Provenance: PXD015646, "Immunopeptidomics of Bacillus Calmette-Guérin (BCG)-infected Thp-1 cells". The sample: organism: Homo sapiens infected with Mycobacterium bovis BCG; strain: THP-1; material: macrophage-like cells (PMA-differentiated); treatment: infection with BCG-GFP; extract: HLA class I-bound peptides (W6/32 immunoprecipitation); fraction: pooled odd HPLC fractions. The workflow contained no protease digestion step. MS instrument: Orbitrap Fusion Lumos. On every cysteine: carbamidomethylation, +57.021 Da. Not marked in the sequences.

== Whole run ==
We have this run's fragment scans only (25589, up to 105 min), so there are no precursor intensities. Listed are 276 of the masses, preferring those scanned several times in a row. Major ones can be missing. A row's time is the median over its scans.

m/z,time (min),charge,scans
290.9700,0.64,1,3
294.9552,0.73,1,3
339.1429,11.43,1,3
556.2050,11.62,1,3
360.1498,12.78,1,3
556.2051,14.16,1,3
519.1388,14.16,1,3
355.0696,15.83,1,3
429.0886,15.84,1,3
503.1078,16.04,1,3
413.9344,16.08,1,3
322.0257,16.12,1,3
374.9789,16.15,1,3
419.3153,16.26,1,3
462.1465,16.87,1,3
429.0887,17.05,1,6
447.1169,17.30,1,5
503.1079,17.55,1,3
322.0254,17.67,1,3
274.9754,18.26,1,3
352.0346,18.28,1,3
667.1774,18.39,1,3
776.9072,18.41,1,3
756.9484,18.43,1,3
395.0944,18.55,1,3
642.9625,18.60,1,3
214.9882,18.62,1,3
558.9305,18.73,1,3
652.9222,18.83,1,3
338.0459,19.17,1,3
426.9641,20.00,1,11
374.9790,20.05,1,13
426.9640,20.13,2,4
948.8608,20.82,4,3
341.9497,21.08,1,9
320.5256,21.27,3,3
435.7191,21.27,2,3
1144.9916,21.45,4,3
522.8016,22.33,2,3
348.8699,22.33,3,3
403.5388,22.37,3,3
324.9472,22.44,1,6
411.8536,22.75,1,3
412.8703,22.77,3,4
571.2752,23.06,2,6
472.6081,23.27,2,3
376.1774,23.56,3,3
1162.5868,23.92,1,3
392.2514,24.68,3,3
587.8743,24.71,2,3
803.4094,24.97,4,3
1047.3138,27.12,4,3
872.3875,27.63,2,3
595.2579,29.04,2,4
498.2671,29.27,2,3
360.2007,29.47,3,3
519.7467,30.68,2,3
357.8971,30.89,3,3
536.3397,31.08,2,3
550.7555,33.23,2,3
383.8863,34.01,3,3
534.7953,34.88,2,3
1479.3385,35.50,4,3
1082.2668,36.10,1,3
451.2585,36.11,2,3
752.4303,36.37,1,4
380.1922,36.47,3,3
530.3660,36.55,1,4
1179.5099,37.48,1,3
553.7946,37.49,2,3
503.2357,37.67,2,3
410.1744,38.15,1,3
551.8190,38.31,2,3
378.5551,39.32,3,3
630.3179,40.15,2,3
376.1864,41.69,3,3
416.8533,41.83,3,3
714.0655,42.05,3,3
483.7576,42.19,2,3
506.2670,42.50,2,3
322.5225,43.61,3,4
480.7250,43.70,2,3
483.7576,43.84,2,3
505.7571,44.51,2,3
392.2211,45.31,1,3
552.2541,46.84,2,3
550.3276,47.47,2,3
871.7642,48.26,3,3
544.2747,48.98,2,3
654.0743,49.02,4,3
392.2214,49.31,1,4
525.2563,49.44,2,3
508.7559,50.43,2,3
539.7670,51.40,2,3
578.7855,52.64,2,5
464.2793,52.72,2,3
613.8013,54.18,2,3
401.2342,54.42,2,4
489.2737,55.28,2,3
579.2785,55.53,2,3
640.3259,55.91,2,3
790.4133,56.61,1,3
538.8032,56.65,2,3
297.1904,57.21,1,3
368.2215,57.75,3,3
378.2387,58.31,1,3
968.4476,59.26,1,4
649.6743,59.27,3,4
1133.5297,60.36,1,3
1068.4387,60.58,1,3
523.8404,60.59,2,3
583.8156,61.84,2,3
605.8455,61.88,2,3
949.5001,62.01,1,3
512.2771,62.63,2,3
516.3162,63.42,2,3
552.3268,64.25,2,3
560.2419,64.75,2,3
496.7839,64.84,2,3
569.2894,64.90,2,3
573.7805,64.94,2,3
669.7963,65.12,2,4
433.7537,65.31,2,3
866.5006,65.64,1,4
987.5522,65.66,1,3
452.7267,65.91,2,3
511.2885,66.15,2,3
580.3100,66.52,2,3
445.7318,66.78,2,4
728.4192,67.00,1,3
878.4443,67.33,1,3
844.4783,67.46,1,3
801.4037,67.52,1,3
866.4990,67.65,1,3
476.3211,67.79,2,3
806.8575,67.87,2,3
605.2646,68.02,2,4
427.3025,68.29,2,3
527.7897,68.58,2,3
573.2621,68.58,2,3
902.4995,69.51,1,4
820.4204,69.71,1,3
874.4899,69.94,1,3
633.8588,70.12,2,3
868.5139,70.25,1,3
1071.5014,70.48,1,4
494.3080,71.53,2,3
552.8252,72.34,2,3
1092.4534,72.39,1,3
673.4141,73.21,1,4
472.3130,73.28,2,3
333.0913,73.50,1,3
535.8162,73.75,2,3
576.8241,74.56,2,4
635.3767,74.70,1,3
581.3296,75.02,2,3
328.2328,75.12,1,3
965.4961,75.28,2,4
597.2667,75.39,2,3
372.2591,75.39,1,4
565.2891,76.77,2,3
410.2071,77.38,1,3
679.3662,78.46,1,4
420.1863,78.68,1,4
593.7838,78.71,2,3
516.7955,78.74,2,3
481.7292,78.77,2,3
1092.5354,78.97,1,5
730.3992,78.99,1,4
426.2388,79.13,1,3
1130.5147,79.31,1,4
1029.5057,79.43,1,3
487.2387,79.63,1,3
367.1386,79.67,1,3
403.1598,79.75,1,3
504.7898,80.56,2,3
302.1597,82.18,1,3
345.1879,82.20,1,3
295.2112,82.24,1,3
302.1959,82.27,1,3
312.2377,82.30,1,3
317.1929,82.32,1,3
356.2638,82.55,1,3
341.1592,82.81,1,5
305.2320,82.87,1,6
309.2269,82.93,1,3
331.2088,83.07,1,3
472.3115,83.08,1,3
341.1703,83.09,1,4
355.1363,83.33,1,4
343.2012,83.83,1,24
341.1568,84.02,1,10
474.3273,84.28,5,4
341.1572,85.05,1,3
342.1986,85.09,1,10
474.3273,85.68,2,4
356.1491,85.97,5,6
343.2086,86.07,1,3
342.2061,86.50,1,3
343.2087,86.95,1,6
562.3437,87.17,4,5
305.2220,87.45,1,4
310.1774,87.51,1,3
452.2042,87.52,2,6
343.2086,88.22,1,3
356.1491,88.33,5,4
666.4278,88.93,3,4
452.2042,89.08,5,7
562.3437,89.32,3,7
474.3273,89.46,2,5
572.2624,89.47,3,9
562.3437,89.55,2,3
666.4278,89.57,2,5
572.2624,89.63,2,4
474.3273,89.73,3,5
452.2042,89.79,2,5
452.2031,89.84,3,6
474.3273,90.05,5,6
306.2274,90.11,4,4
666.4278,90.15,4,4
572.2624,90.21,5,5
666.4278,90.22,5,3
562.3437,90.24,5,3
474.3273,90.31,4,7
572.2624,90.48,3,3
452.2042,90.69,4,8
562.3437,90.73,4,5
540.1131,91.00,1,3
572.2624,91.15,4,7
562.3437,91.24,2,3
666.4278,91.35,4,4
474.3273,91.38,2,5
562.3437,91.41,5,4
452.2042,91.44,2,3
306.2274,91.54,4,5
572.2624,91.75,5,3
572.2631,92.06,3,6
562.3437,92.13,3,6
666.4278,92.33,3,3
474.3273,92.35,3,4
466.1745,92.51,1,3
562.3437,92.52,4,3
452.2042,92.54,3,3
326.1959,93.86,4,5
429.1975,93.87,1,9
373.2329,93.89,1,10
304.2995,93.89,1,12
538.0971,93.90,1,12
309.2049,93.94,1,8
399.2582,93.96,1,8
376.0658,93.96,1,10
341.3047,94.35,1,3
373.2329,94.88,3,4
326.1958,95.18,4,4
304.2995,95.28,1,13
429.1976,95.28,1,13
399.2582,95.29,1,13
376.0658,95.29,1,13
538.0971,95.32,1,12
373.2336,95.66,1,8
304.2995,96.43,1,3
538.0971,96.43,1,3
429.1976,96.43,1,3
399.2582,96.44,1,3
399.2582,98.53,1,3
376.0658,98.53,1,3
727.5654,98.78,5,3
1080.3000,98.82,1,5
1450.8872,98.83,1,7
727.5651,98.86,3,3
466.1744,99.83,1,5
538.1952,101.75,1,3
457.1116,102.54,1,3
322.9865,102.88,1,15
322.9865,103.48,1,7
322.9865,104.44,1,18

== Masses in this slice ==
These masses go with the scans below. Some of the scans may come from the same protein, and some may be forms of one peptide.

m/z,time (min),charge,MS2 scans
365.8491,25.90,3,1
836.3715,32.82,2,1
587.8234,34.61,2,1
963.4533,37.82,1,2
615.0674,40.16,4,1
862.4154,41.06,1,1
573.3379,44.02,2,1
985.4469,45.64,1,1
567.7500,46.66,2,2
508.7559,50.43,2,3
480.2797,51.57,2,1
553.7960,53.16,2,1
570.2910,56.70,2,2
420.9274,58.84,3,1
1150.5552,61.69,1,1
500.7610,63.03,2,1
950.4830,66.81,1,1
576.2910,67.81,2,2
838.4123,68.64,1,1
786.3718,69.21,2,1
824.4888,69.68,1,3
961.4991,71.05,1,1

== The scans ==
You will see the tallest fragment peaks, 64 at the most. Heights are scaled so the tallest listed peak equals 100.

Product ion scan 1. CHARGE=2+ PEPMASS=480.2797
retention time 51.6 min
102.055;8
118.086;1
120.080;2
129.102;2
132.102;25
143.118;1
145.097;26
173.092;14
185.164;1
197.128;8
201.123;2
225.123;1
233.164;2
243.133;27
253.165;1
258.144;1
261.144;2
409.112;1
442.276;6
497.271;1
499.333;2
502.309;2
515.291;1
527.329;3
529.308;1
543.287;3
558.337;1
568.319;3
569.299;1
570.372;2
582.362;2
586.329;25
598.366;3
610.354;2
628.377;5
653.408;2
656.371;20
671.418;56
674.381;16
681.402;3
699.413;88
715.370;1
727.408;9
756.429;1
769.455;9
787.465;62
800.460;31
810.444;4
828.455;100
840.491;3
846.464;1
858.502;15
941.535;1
Assignments: 132.102 y1+ +L; 261.144 y2+ +E; 674.381 y6+; 787.465 y7+ +I; 858.502 y8+ +A; 173.092 b2+ +TA; 442.276 b4+ +IR; 529.308 b5+ +S; 586.329 b6+ +G; 699.413 b7+ +L; 828.455 b8+ +E; 243.133 y2-H2O+; 656.371 y6-H2O+; 769.455 y7-H2O+; 840.491 y8-H2O+; 568.319 b6-H2O+; 569.299 b6-NH3+; 681.402 b7-H2O+; 810.444 b8-H2O+; 145.097 a2+; 558.337 a6+; 671.418 a7+; 800.460 a8+; 258.144 SGL internal; 102.055 imm(E)
Matches:
1) TAIRSGLEL (firm)

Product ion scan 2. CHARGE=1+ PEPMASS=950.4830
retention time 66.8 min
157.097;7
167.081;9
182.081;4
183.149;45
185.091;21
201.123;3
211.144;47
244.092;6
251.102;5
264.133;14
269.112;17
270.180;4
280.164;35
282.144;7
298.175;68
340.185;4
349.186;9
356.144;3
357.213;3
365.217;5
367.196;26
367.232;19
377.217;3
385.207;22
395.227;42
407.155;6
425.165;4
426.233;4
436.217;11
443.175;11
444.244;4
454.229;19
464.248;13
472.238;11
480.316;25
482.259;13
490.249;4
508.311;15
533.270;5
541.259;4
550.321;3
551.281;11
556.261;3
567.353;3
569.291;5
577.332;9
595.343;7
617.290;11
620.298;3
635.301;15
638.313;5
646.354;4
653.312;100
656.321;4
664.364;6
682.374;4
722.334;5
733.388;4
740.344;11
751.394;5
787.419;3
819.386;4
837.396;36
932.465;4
Assignments: 182.081 y1+ +Y; 269.112 y2+ +S; 356.144 y3+ +S; 443.175 y4+ +S; 556.261 y5+ +L; 653.312 y6+ +P; 740.344 y7+ +S; 837.396 y8+ +P; 211.144 b2+ +IP; 298.175 b3+ +S; 395.227 b4+ +P; 508.311 b5+ +L; 595.343 b6+ +S; 682.374 b7+ +S; 251.102 y2-H2O+; 425.165 y4-H2O+; 635.301 y6-H2O+; 722.334 y7-H2O+; 819.386 y8-H2O+; 377.217 b4-H2O+; 577.332 b6-H2O+; 664.364 b7-H2O+; 751.394 b8-H2O+; 183.149 a2+; 270.180 a3+; 367.232 a4+; 480.316 a5+; 932.465 prec-H2O+; 157.097 PS-CO internal; 167.081 PS-H2O internal; 185.091 PS internal; 201.123 LS internal; 264.133 PSP-H2O internal; 282.144 PSP internal; 385.207 SPLS internal; 472.238 PLSSS internal; 482.259 PSPLS internal; 569.291 PSPLSS internal
Matches:
1) IPSPLSSSY (firm)

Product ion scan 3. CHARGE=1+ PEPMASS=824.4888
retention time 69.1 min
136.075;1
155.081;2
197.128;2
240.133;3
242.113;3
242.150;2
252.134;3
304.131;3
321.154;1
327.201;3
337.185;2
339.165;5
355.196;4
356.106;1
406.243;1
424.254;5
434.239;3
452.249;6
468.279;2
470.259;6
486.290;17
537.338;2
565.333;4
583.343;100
Assignments: 486.290 y5+; 583.343 y6+ +P; 242.150 b3+ +AAV; 468.279 y5-H2O+; 565.333 y6-H2O+; 155.081 PG internal; 197.128 VP internal; 242.113 PGS internal; 252.134 PPG internal; 339.165 PPGS internal; 355.196 PGSL internal; 452.249 PPGSL internal
Matches:
1) AAVPPGSLL (fair)
2) SGPLPLLQ (speculative)
More than one sequence is compatible with the scan.

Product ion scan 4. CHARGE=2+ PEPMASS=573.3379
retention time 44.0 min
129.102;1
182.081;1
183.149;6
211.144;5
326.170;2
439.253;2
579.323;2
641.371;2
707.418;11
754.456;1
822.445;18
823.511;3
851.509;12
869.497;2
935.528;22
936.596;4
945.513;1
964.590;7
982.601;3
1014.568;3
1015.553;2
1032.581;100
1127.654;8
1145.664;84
Assignments: 182.081 y1+ +Y; 579.323 y4+ +RQL; 707.418 y5+ +K; 822.445 y6+ +D; 935.528 y7+ +I; 1032.581 y8+ +P; 211.144 b2+ +LP; 439.253 b4+ +ID; 851.509 b7+ +KRQ; 964.590 b8+ +L; 1014.568 y8-H2O+; 1015.553 y8-NH3+; 183.149 a2+; 823.511 a7+; 936.596 a8+; 1145.664 prec+; 326.170 PID internal
Matches:
1) LPIDKRQLY (firm)

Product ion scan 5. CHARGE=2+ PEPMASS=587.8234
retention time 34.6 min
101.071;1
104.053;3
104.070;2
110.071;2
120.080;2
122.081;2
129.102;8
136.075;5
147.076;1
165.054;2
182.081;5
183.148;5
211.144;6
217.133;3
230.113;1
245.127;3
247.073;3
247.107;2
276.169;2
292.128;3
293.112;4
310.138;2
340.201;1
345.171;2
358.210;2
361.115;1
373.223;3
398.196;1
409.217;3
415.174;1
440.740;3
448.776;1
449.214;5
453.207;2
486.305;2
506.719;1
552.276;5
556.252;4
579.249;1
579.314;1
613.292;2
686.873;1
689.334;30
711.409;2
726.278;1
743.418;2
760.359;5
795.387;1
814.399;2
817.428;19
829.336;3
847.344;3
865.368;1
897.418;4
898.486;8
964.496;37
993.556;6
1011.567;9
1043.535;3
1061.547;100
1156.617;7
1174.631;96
Assignments: 182.081 y1+ +Y; 453.207 y3+ +RD; 552.276 y4+ +V; 689.334 y5+ +H; 345.171 y5++; 817.428 y6+ +K; 409.217 y6++; 964.496 y7+ +F; 1061.547 y8+ +P; 211.144 b2+ +LP; 358.210 b3+ +F; 486.305 b4+ +K; 993.556 b8+; 1043.535 y8-H2O+; 340.201 b3-H2O+; 183.148 a2+; 1174.631 prec+; 217.133 PF-CO internal; 245.127 PF internal; 276.169 FK internal; 373.223 PFK internal; 110.071 imm(H); 120.080 imm(F); 136.075 imm(Y)
Matches:
1) LPFKHVRDY (firm)

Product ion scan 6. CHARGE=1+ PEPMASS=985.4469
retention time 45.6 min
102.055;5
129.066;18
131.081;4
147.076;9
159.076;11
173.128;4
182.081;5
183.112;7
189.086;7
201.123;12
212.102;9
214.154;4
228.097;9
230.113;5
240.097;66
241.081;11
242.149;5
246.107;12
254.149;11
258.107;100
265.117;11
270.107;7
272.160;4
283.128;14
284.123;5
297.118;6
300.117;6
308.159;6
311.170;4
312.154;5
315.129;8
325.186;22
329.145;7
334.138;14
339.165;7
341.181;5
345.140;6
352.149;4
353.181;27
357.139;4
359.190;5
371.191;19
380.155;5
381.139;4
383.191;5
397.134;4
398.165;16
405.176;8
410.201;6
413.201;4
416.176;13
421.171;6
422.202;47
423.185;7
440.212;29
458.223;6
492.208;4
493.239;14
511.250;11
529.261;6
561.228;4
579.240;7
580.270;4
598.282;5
Assignments: 182.081 y1+ +Y; 283.128 y2+ +T; 258.107 b2+ +EQ; 371.191 b3+ +I; 458.223 b4+ +S; 529.261 b5+ +A; 265.117 y2-H2O+; 352.149 y3-H2O+; 440.212 b4-H2O+; 511.250 b5-H2O+; 598.282 b6-H2O+; 102.055 a1+; 230.113 a2+; 228.097 SAS-H2O internal; 246.107 SAS internal; 254.149 ISA-H2O internal; 272.160 ISA internal; 359.190 ISAS internal
Matches:
1) EQISASSTY (firm)

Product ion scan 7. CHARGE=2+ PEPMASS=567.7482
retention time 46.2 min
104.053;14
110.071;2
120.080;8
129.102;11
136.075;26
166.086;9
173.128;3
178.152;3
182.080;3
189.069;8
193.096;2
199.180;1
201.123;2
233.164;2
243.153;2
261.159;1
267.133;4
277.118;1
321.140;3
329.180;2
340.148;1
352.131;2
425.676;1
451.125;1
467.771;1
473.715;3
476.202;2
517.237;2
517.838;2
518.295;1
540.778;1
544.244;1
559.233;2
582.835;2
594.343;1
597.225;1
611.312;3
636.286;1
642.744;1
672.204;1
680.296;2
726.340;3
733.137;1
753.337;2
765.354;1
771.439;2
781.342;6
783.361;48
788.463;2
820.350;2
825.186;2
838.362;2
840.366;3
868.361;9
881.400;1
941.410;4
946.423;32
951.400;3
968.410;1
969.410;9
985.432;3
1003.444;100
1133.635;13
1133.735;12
Assignments: 166.086 y1+ +F; 267.133 y2+ +T; 611.312 y5+ +RTS; 726.340 y6+ +D; 783.361 y7+ +G; 946.423 y8+ +Y; 473.715 y8++; 1003.444 y9+ +G; 189.069 b2+ +MG; 352.131 b3+ +Y; 868.361 b8+; 969.410 b9+ +T; 765.354 y7-H2O+; 985.432 y9-H2O+; 425.676 b8-H2O++; 951.400 b9-H2O+; 476.202 b9-H2O++; 840.366 a8+; 941.410 a9+; 559.233 prec-NH3++; 104.053 imm(M); 120.080 imm(F); 136.075 imm(Y)
Matches:
1) MGYGDRTSTF (firm)

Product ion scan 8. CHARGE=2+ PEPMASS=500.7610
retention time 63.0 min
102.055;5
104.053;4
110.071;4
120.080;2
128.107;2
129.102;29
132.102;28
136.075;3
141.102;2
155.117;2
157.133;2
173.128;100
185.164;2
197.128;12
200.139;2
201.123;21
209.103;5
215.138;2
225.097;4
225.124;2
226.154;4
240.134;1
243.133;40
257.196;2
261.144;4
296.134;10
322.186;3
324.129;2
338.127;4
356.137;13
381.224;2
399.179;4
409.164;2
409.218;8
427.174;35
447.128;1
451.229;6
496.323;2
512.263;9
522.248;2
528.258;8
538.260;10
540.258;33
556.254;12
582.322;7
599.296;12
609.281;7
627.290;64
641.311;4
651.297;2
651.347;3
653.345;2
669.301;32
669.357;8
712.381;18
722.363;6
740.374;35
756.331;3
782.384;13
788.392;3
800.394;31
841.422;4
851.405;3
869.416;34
Assignments: 132.102 y1+ +L; 261.144 y2+ +E; 582.322 y5+ +HAI; 669.357 y6+ +S; 800.394 y7+ +M; 201.123 b2+ +SL; 556.254 b5+ +MSH; 627.290 b6+ +A; 740.374 b7+ +I; 869.416 b8+ +E; 243.133 y2-H2O+; 651.347 y6-H2O+; 782.384 y7-H2O+; 609.281 b6-H2O+; 722.363 b7-H2O+; 851.405 b8-H2O+; 173.128 a2+; 528.258 a5+; 599.296 a6+; 712.381 a7+; 841.422 a8+; 209.103 HA internal; 225.097 SH internal; 296.134 SHA internal; 322.186 HAI internal; 338.127 MSH-H2O internal; 356.137 MSH internal; 409.218 SHAI internal; 427.174 MSHA internal; 451.229 HAIE internal; 102.055 imm(E); 104.053 imm(M); 110.071 imm(H)
Matches:
1) SLMSHAIEL (firm)

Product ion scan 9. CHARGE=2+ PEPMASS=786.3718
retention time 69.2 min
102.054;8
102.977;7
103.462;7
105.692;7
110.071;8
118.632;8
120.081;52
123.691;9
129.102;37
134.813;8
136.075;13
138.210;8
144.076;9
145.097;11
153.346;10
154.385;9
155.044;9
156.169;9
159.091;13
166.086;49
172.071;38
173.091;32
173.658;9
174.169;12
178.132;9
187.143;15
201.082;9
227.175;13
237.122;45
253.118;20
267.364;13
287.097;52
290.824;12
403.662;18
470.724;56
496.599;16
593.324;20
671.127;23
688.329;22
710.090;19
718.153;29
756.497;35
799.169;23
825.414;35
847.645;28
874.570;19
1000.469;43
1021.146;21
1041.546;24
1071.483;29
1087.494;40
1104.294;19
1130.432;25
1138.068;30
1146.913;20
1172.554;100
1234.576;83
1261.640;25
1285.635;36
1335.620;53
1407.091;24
Assignments: 166.086 y1+ +F; 237.122 y2+ +A; 1000.469 y8+; 1172.554 y10+ +TA; 1285.635 y11+ +L; 172.071 b2+ +NG; 287.097 b3+ +D; 1087.494 b10+; 1335.620 b12+ +FT; 155.044 b2-NH3+; 470.724 b9-H2O++; 144.076 a2+; 145.097 TA-CO internal; 173.091 TA internal; 102.054 imm(E); 120.081 imm(F)
Matches:
1) NGDLTATREEFTAF (firm)

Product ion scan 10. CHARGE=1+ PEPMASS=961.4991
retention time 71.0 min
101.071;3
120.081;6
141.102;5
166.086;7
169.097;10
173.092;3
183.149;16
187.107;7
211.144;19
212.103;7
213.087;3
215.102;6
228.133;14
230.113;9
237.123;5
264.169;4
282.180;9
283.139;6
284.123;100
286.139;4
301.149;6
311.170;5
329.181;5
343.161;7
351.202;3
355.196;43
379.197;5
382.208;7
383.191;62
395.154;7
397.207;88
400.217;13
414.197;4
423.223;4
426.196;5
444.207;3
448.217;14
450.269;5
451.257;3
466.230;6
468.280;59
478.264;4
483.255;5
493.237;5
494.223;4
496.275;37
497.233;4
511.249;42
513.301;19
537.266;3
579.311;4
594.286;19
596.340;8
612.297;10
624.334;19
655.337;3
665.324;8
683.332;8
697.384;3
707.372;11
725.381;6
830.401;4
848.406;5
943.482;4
Assignments: 166.086 y1+ +F; 237.123 y2+ +A; 466.230 y4+ +QT; 848.406 y8+; 211.144 b2+ +LP; 282.180 b3+ +A; 397.207 b4+ +D; 496.275 b5+ +V; 624.334 b6+ +Q; 725.381 b7+ +T; 448.217 y4-H2O+; 830.401 y8-H2O+; 379.197 b4-H2O+; 478.264 b5-H2O+; 707.372 b7-H2O+; 183.149 a2+; 468.280 a5+; 596.340 a6+; 697.384 a7+; 943.482 prec-H2O+; 283.139 QTA-H2O internal; 284.123 PAD internal; 286.139 ADV internal; 301.149 QTA internal; 311.170 VQT-H2O internal; 329.181 VQT internal; 343.161 DVQ internal; 383.191 PADV internal; 400.217 VQTA internal; 414.197 ADVQ internal; 444.207 DVQT internal; 511.249 PADVQ internal; 612.297 PADVQT internal; 101.071 imm(Q); 120.081 imm(F)
Matches:
1) LPADVQTAF (firm)

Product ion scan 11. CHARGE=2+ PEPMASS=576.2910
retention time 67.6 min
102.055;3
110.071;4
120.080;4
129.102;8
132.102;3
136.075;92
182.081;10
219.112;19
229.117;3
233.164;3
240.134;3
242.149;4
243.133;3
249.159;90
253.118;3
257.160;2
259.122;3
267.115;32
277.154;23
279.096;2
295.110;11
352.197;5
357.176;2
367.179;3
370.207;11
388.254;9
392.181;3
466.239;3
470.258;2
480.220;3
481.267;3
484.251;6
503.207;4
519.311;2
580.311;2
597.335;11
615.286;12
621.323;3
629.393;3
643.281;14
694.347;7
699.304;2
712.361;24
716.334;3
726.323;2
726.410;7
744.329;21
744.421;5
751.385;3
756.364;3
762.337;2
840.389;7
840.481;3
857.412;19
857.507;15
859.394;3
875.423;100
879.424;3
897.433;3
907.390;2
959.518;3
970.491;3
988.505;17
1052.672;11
Assignments: 132.102 y1+ +L; 370.207 y3+ +HT; 484.251 y4+ +N; 597.335 y5+ +L; 712.361 y6+ +D; 875.423 y7+ +Y; 988.505 y8+ +L; 277.154 b2+ +YL; 352.197 y3-H2O+; 466.239 y4-H2O+; 580.311 y5-NH3+; 694.347 y6-H2O+; 857.412 y7-H2O+; 970.491 y8-H2O+; 249.159 a2+; 229.117 DL internal; 279.096 YD internal; 392.181 LYD internal; 480.220 DLNH internal; 110.071 imm(H); 136.075 imm(Y)
Matches:
1) YLYDLNHTL (firm)

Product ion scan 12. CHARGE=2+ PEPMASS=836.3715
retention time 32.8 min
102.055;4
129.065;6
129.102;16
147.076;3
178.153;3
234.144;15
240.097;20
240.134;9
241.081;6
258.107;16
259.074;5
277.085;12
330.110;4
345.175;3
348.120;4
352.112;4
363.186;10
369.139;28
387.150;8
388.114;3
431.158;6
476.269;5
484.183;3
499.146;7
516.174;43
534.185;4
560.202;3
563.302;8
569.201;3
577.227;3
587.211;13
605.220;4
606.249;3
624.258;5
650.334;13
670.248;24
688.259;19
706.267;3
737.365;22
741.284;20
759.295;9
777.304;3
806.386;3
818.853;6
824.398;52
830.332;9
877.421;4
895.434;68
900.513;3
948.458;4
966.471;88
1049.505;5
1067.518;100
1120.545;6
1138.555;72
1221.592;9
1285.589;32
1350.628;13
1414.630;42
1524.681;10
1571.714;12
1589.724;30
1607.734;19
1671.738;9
Assignments: 234.144 y2+ +KS; 363.186 y3+ +E; 476.269 y4+ +L; 563.302 y5+ +S; 650.334 y6+ +S; 737.365 y7+ +S; 824.398 y8+ +S; 895.434 y9+ +A; 966.471 y10+ +A; 1067.518 y11+ +T; 1138.555 y12+ +A; 1285.589 y13+ +M(ox); 1414.630 y14+ +E; 258.107 b2+ +EQ; 387.150 b3+ +E; 534.185 b4+ +M(ox); 605.220 b5+ +A; 706.267 b6+ +T; 777.304 b7+ +A; 345.175 y3-H2O+; 806.386 y8-H2O+; 877.421 y9-H2O+; 948.458 y10-H2O+; 1049.505 y11-H2O+; 1120.545 y12-H2O+; 1221.592 y13-CH4SO+; 1350.628 y14-CH4SO+; 1524.681 y15-H2O+; 240.097 b2-H2O+; 241.081 b2-NH3+; 369.139 b3-H2O+; 516.174 b4-H2O+; 587.211 b5-H2O+; 688.259 b6-H2O+; 759.295 b7-H2O+; 830.332 b8-H2O+; 102.055 a1+; 577.227 a5+; 1671.738 prec+; 259.074 EM(ox)-H2O internal; 277.085 EM(ox) internal; 330.110 EM(ox)A-H2O internal; 348.120 EM(ox)A internal
Matches:
1) EQEM(ox)ATAASSSSLEKS (firm)

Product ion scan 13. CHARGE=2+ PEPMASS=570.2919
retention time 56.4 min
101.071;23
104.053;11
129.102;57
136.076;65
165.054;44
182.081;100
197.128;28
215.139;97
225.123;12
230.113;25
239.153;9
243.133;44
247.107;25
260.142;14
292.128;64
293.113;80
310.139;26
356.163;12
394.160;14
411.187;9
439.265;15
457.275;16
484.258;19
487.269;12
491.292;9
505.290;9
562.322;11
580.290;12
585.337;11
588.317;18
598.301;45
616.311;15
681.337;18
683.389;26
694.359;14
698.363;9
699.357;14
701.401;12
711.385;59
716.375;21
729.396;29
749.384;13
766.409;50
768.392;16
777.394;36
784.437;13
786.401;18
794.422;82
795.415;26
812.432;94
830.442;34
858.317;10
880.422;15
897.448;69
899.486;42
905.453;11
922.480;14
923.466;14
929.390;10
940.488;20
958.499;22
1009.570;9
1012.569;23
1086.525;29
Assignments: 182.081 y1+ +Y; 310.139 y2+ +Q; 411.187 y3+ +T; 766.409 y6+ +KNL; 897.448 y7+ +M; 243.133 b2+ +EL; 616.311 b5+ +MKN; 729.396 b6+ +L; 830.442 b7+ +T; 958.499 b8+ +Q; 292.128 y2-H2O+; 293.113 y2-NH3+; 394.160 y3-NH3+; 749.384 y6-NH3+; 880.422 y7-NH3+; 225.123 b2-H2O+; 356.163 b3-H2O+; 484.258 b4-H2O+; 598.301 b5-H2O+; 711.385 b6-H2O+; 812.432 b7-H2O+; 940.488 b8-H2O+; 215.139 a2+; 588.317 a5+; 701.401 a6+; 230.113 TQ internal; 260.142 MK internal; 457.275 KNLT internal; 487.269 LMKN internal; 101.071 imm(Q); 104.053 imm(M); 136.076 imm(Y)
Matches:
1) ELMKNLTQY (firm)
Probably co-isolated: KLLSKFYEL (2+), giving 786.401 y6+; 899.486 y7+; 1009.570 b8+; 1012.569 y8+

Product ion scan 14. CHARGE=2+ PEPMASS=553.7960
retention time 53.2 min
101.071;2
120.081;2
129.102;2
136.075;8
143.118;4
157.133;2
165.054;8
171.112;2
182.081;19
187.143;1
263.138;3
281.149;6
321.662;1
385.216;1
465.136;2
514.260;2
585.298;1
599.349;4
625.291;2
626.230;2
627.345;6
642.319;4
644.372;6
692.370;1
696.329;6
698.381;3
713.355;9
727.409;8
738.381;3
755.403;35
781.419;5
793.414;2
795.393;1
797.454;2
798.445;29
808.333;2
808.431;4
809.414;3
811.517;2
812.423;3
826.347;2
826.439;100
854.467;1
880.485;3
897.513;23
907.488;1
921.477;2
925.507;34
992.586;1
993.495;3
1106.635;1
Assignments: 182.081 y1+ +Y; 281.149 y2+ +V; 993.495 y8+; 385.216 b3+ +LDR; 514.260 b4+ +E; 627.345 b5+ +L; 755.403 b6+ +Q; 826.439 b7+ +A; 925.507 b8+ +V; 263.138 y2-H2O+; 738.381 b6-NH3+; 808.431 b7-H2O+; 809.414 b7-NH3+; 907.488 b8-H2O+; 599.349 a5+; 727.409 a6+; 798.445 a7+; 897.513 a8+; 143.118 AV-CO internal; 171.112 AV internal; 101.071 imm(Q); 136.075 imm(Y)
Matches:
1) LDRELQAVY (firm)

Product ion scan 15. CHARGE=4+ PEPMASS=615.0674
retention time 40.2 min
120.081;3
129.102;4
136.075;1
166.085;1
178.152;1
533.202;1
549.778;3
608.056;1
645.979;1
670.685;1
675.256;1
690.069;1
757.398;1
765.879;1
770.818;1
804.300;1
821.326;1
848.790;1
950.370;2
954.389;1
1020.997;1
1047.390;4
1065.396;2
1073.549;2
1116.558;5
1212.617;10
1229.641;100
Assignments: no assignments
Matches: unknown

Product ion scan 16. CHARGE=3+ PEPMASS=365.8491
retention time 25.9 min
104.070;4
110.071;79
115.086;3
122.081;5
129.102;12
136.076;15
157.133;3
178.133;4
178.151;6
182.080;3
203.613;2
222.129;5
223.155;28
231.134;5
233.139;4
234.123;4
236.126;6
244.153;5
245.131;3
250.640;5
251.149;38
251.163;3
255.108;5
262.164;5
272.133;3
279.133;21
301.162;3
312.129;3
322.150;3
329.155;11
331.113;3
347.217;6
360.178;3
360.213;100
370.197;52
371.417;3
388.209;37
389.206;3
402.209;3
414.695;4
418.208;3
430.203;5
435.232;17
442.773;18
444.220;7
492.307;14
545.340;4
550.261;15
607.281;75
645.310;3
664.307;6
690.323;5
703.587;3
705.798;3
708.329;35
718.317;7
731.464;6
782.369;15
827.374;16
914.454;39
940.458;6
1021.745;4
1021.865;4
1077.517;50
Assignments: 182.080 y1+ +Y; 279.133 y2+ +P; 435.232 y3+ +R; 550.261 y4+ +D; 607.281 y5+ +G; 708.329 y6+ +T; 251.149 b2+ +HL; 388.209 b3+ +H; 245.131 b4++ +T; 914.454 b8+; 418.208 y3-NH3+; 690.323 y6-H2O+; 827.374 y7-H2O+; 940.458 y8-H2O+; 233.139 b2-H2O+; 370.197 b3-H2O+; 236.126 b4-H2O++; 322.150 b6-H2O++; 223.155 a2+; 360.213 a3+; 272.133 DR internal; 329.155 GDR internal; 430.203 TGDR internal; 110.071 imm(H); 136.076 imm(Y)
Matches:
1) HLHTGDRPY (firm)

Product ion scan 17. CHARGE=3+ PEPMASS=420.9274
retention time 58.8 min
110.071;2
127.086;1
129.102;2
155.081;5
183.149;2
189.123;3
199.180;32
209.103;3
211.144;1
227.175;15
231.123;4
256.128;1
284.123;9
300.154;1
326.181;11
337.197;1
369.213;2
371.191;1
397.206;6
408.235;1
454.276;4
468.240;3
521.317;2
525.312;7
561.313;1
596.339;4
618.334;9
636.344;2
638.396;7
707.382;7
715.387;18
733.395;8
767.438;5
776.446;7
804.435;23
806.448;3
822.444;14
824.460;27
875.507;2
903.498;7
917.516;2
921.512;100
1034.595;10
Assignments: 189.123 y2+ +AV; 326.181 y3+ +H; 454.276 y4+ +K; 525.312 y5+ +A; 638.396 y6+ +L; 767.438 y7+ +E; 824.460 y8+ +G; 921.512 y9+ +P; 1034.595 y10+ +L; 227.175 b2+ +LL; 806.448 y8-H2O+; 903.498 y9-H2O+; 199.180 a2+; 127.086 PG-CO internal; 155.081 PG internal; 183.149 LP-CO internal; 209.103 HA internal; 211.144 LP internal; 284.123 PGE internal; 300.154 GEL internal; 337.197 AKH internal; 371.191 GELA internal; 397.206 LPGE internal; 408.235 AKHA internal; 468.240 PGELA internal; 596.339 PGELAK internal; 110.071 imm(H)
Matches:
1) LLLPGELAKHAV (firm)

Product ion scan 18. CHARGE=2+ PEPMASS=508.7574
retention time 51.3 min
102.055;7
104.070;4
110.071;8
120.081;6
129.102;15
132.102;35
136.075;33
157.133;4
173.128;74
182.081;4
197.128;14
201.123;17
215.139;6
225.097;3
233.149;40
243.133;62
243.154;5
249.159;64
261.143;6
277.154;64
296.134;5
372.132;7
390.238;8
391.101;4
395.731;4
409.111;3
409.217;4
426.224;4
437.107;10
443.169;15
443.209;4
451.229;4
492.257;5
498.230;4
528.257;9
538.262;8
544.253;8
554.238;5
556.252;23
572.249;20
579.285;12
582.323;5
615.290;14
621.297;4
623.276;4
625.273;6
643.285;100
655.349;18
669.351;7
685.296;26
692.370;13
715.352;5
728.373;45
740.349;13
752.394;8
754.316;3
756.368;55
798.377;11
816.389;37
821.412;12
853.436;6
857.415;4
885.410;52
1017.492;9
Relative to scan 8, this peptide measures about 15.99 Da heavier. Shared peaks include scan 8's b2+, y1+, y2+, y5+ and y6+. Shifted by that mass: that scan's b5+ to 572.249, b6+ to 643.285, b7+ to 756.368, b8+ to 885.410, y7+ to 816.389.
Assignments: 132.102 y1+ +L; 261.143 y2+ +E; 582.323 y5+ +HAI; 669.351 y6+ +S; 816.389 y7+ +M(ox); 201.123 b2+ +SL; 572.249 b5+ +M(ox)SH; 643.285 b6+ +A; 756.368 b7+ +I; 885.410 b8+ +E; 443.209 b8++; 243.133 y2-H2O+; 752.394 y7-CH4SO+; 798.377 y7-H2O+; 554.238 b5-H2O+; 579.285 b6-CH4SO+; 625.273 b6-H2O+; 692.370 b7-CH4SO+; 821.412 b8-CH4SO+; 173.128 a2+; 544.253 a5+; 615.290 a6+; 728.373 a7+; 857.415 a8+; 225.097 SH internal; 296.134 SHA internal; 372.132 M(ox)SH internal; 409.217 SHAI internal; 443.169 M(ox)SHA internal; 451.229 HAIE internal; 102.055 imm(E); 110.071 imm(H)
Matches:
1) SLM(ox)SHAIEL (firm)

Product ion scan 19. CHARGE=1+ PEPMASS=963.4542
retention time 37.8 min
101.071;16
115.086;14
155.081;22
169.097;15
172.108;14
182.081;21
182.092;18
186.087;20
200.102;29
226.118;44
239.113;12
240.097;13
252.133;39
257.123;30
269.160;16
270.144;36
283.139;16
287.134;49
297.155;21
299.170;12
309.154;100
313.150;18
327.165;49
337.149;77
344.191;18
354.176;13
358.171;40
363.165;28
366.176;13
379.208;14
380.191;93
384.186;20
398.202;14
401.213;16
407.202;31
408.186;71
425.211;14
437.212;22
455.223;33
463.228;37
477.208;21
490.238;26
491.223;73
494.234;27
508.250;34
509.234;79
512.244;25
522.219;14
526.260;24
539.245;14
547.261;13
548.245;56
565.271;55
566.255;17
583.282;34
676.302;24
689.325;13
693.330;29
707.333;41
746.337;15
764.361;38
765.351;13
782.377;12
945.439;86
Assignments: 182.081 y1+ +Y; 539.245 y5+; 707.333 y7+ +PA; 764.361 y8+ +G; 200.102 b2+ +QA; 257.123 b3+ +G; 354.176 b4+ +P; 425.211 b5+ +A; 526.260 b6+ +T; 583.282 b7+ +G; 782.377 b9+ +QA; 363.165 y3-H2O+; 522.219 y5-NH3+; 689.325 y7-H2O+; 746.337 y8-H2O+; 407.202 b5-H2O+; 408.186 b5-NH3+; 508.250 b6-H2O+; 509.234 b6-NH3+; 565.271 b7-H2O+; 566.255 b7-NH3+; 693.330 b8-H2O+; 765.351 b9-NH3+; 101.071 a1+; 172.108 a2+; 945.439 prec-H2O+; 226.118 AGP internal; 252.133 PAT-H2O internal; 270.144 PAT internal; 287.134 TGQ internal; 297.155 AGPA internal; 327.165 GPAT internal; 358.171 ATGQ internal; 455.223 PATGQ internal
Matches:
1) QAGPATGQAY (firm)

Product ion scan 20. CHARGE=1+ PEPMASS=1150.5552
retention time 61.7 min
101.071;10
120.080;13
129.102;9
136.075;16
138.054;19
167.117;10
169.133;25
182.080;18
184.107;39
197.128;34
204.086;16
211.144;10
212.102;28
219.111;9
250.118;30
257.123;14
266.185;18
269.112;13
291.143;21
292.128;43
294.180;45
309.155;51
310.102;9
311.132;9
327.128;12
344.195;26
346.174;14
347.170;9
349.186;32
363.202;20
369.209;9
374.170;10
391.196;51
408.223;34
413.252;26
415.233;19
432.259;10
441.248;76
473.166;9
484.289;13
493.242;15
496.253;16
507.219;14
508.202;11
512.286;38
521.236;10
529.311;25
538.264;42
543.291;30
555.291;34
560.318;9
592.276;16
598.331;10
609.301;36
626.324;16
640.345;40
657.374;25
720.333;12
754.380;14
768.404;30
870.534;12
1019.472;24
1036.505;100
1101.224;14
Assignments: 182.080 y1+ +Y; 269.112 y2+ +S; 1036.505 y9+; 212.102 b2+ +NP; 309.155 b3+ +P; 408.223 b4+ +V; 555.291 b5+ +F; 626.324 b6+ +A; 754.380 b7+ +Q; 507.219 y4-H2O+; 1019.472 y9-NH3+; 538.264 b5-NH3+; 609.301 b6-NH3+; 184.107 a2+; 598.331 a6+; 294.180 PPV internal; 344.195 PVF internal; 347.170 FAQ internal; 415.233 PVFA internal; 441.248 PPVF internal; 512.286 PPVFA internal; 543.291 PVFAQ internal; 640.345 PPVFAQ internal; 101.071 imm(Q); 120.080 imm(F); 136.075 imm(Y)
Matches:
1) NPPVFAQQSY (firm)

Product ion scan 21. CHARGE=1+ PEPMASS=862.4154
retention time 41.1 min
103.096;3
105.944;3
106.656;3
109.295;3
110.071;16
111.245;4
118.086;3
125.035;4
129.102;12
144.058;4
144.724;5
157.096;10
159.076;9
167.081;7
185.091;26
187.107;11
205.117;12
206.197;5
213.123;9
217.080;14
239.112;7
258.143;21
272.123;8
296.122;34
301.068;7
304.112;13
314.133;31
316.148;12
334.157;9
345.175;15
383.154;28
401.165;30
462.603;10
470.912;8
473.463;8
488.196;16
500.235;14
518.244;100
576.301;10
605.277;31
Assignments: 118.086 y1+ +V; 205.117 y2+ +S; 334.157 y3+ +E; 518.244 y5+ +PS; 605.277 y6+ +S; 159.076 b2+ +SA; 258.143 b3+ +V; 345.175 b4+ +S; 187.107 y2-H2O+; 316.148 y3-H2O+; 500.235 y5-H2O+; 272.123 SPS internal; 296.122 PSE-H2O internal; 304.112 SES internal; 314.133 PSE internal; 401.165 SPSE internal
Matches:
1) SAVSPSESV (firm)

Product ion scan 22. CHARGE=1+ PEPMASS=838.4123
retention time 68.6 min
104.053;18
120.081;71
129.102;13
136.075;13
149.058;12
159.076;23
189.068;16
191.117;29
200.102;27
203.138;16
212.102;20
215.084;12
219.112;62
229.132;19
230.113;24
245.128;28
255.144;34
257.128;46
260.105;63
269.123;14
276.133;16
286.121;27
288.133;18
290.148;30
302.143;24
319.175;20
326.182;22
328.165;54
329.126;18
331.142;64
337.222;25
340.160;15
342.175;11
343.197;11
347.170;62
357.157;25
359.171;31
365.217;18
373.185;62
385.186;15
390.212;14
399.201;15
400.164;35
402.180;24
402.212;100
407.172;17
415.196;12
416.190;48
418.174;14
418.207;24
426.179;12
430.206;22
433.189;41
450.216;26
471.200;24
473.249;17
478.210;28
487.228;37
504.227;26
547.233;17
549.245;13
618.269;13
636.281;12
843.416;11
Assignments: 203.138 y2+ +AL; 219.112 b2+ +FA; 290.148 b3+ +A; 347.170 b4+ +G; 478.210 b5+ +M; 549.245 b6+ +A; 636.281 b7+ +S; 343.197 y4-H2O+; 618.269 b7-H2O+; 191.117 a2+; 319.175 a4+; 450.216 a5+; 200.102 AAG internal; 212.102 ASA-H2O internal; 230.113 ASA internal; 260.105 AGM internal; 331.142 AAGM internal; 104.053 imm(M); 120.081 imm(F)
Matches:
1) FAAGMASAL (good)
2) AFAGAMSLA (speculative)
More than one sequence is compatible with the scan.

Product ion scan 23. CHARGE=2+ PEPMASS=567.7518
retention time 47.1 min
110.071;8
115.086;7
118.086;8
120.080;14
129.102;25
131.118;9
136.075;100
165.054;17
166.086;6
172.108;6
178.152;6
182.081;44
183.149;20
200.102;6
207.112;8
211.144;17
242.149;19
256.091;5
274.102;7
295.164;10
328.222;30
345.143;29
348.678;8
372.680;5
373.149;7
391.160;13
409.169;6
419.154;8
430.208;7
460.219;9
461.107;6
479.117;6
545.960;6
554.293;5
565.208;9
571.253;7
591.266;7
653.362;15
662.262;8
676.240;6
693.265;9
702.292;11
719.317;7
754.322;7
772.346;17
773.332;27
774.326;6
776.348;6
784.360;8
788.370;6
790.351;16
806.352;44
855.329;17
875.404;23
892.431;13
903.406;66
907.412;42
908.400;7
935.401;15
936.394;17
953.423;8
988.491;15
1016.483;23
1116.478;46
Assignments: 182.081 y1+ +Y; 345.143 y2+ +Y; 935.401 y7+; 200.102 b2+ +QA; 719.317 b6+; 790.351 b7+ +A; 953.423 b8+ +Y; 571.253 b5-NH3+; 702.292 b6-NH3+; 772.346 b7-H2O+; 773.332 b7-NH3+; 936.394 b8-NH3+; 172.108 a2+; 460.219 AMKE internal; 136.075 imm(Y)
Matches:
1) QAMKEMAYY (firm)

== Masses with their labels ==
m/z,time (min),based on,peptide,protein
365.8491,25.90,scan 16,HLHTGDRPY,ZBTB7B
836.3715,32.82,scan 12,EQEM(ox)ATAASSSSLEKS,ACTB (or a close relative)
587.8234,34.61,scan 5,LPFKHVRDY,UNC93B1
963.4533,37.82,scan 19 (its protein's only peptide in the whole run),QAGPATGQAY,LENG8 (rests on one peptide)
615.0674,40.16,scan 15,unlabelled,-
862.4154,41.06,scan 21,SAVSPSESV,TTLL4
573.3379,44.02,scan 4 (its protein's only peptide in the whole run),LPIDKRQLY,GNS (rests on one peptide)
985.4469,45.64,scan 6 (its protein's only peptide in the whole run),EQISASSTY,NRP2 (rests on one peptide)
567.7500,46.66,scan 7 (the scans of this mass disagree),MGYGDRTSTF,PKN1 (or a close relative)
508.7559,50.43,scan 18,SLM(ox)SHAIEL,PLAA
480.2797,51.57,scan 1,TAIRSGLEL,PDS5A
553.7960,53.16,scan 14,LDRELQAVY,FAT1
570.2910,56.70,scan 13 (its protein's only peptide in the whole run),ELMKNLTQY,DCP1B (rests on one peptide)
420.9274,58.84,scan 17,LLLPGELAKHAV,H2BC5 (or a close relative)
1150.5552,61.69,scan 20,NPPVFAQQSY,FAT1
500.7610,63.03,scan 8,SLMSHAIEL,PLAA
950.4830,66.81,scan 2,IPSPLSSSY,TTLL4
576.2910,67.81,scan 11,YLYDLNHTL,UNC93B1
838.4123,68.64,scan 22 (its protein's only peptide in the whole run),FAAGMASAL,VASP (rests on one peptide)
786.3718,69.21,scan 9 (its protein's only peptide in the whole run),NGDLTATREEFTAF,RCN1 (rests on one peptide)
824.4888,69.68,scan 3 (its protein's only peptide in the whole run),AAVPPGSLL (uncertain),"DOT1L, if the peptide is right (rests on one peptide)"
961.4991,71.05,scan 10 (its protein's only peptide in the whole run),LPADVQTAF,PEX6 (rests on one peptide)

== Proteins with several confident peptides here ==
- Scans 2 and 21: 2 peptides of Tubulin monoglutamylase TTLL4 (TTLL4, Q14679, Homo sapiens). These scans cover residues 205-213 and 541-549 of its 1199 residues.
- Scans 5 and 11: 2 peptides of Protein unc-93 homolog B1 (UNC93B1, Q9H1C4, Homo sapiens). These scans cover residues 246-254 and 330-338 of its 597 residues.
- Scans 14 and 20: 2 peptides of Protocadherin Fat 1 (FAT1, Q14517, Homo sapiens). These scans cover residues 2279-2288 and 3187-3195 of its 4588 residues.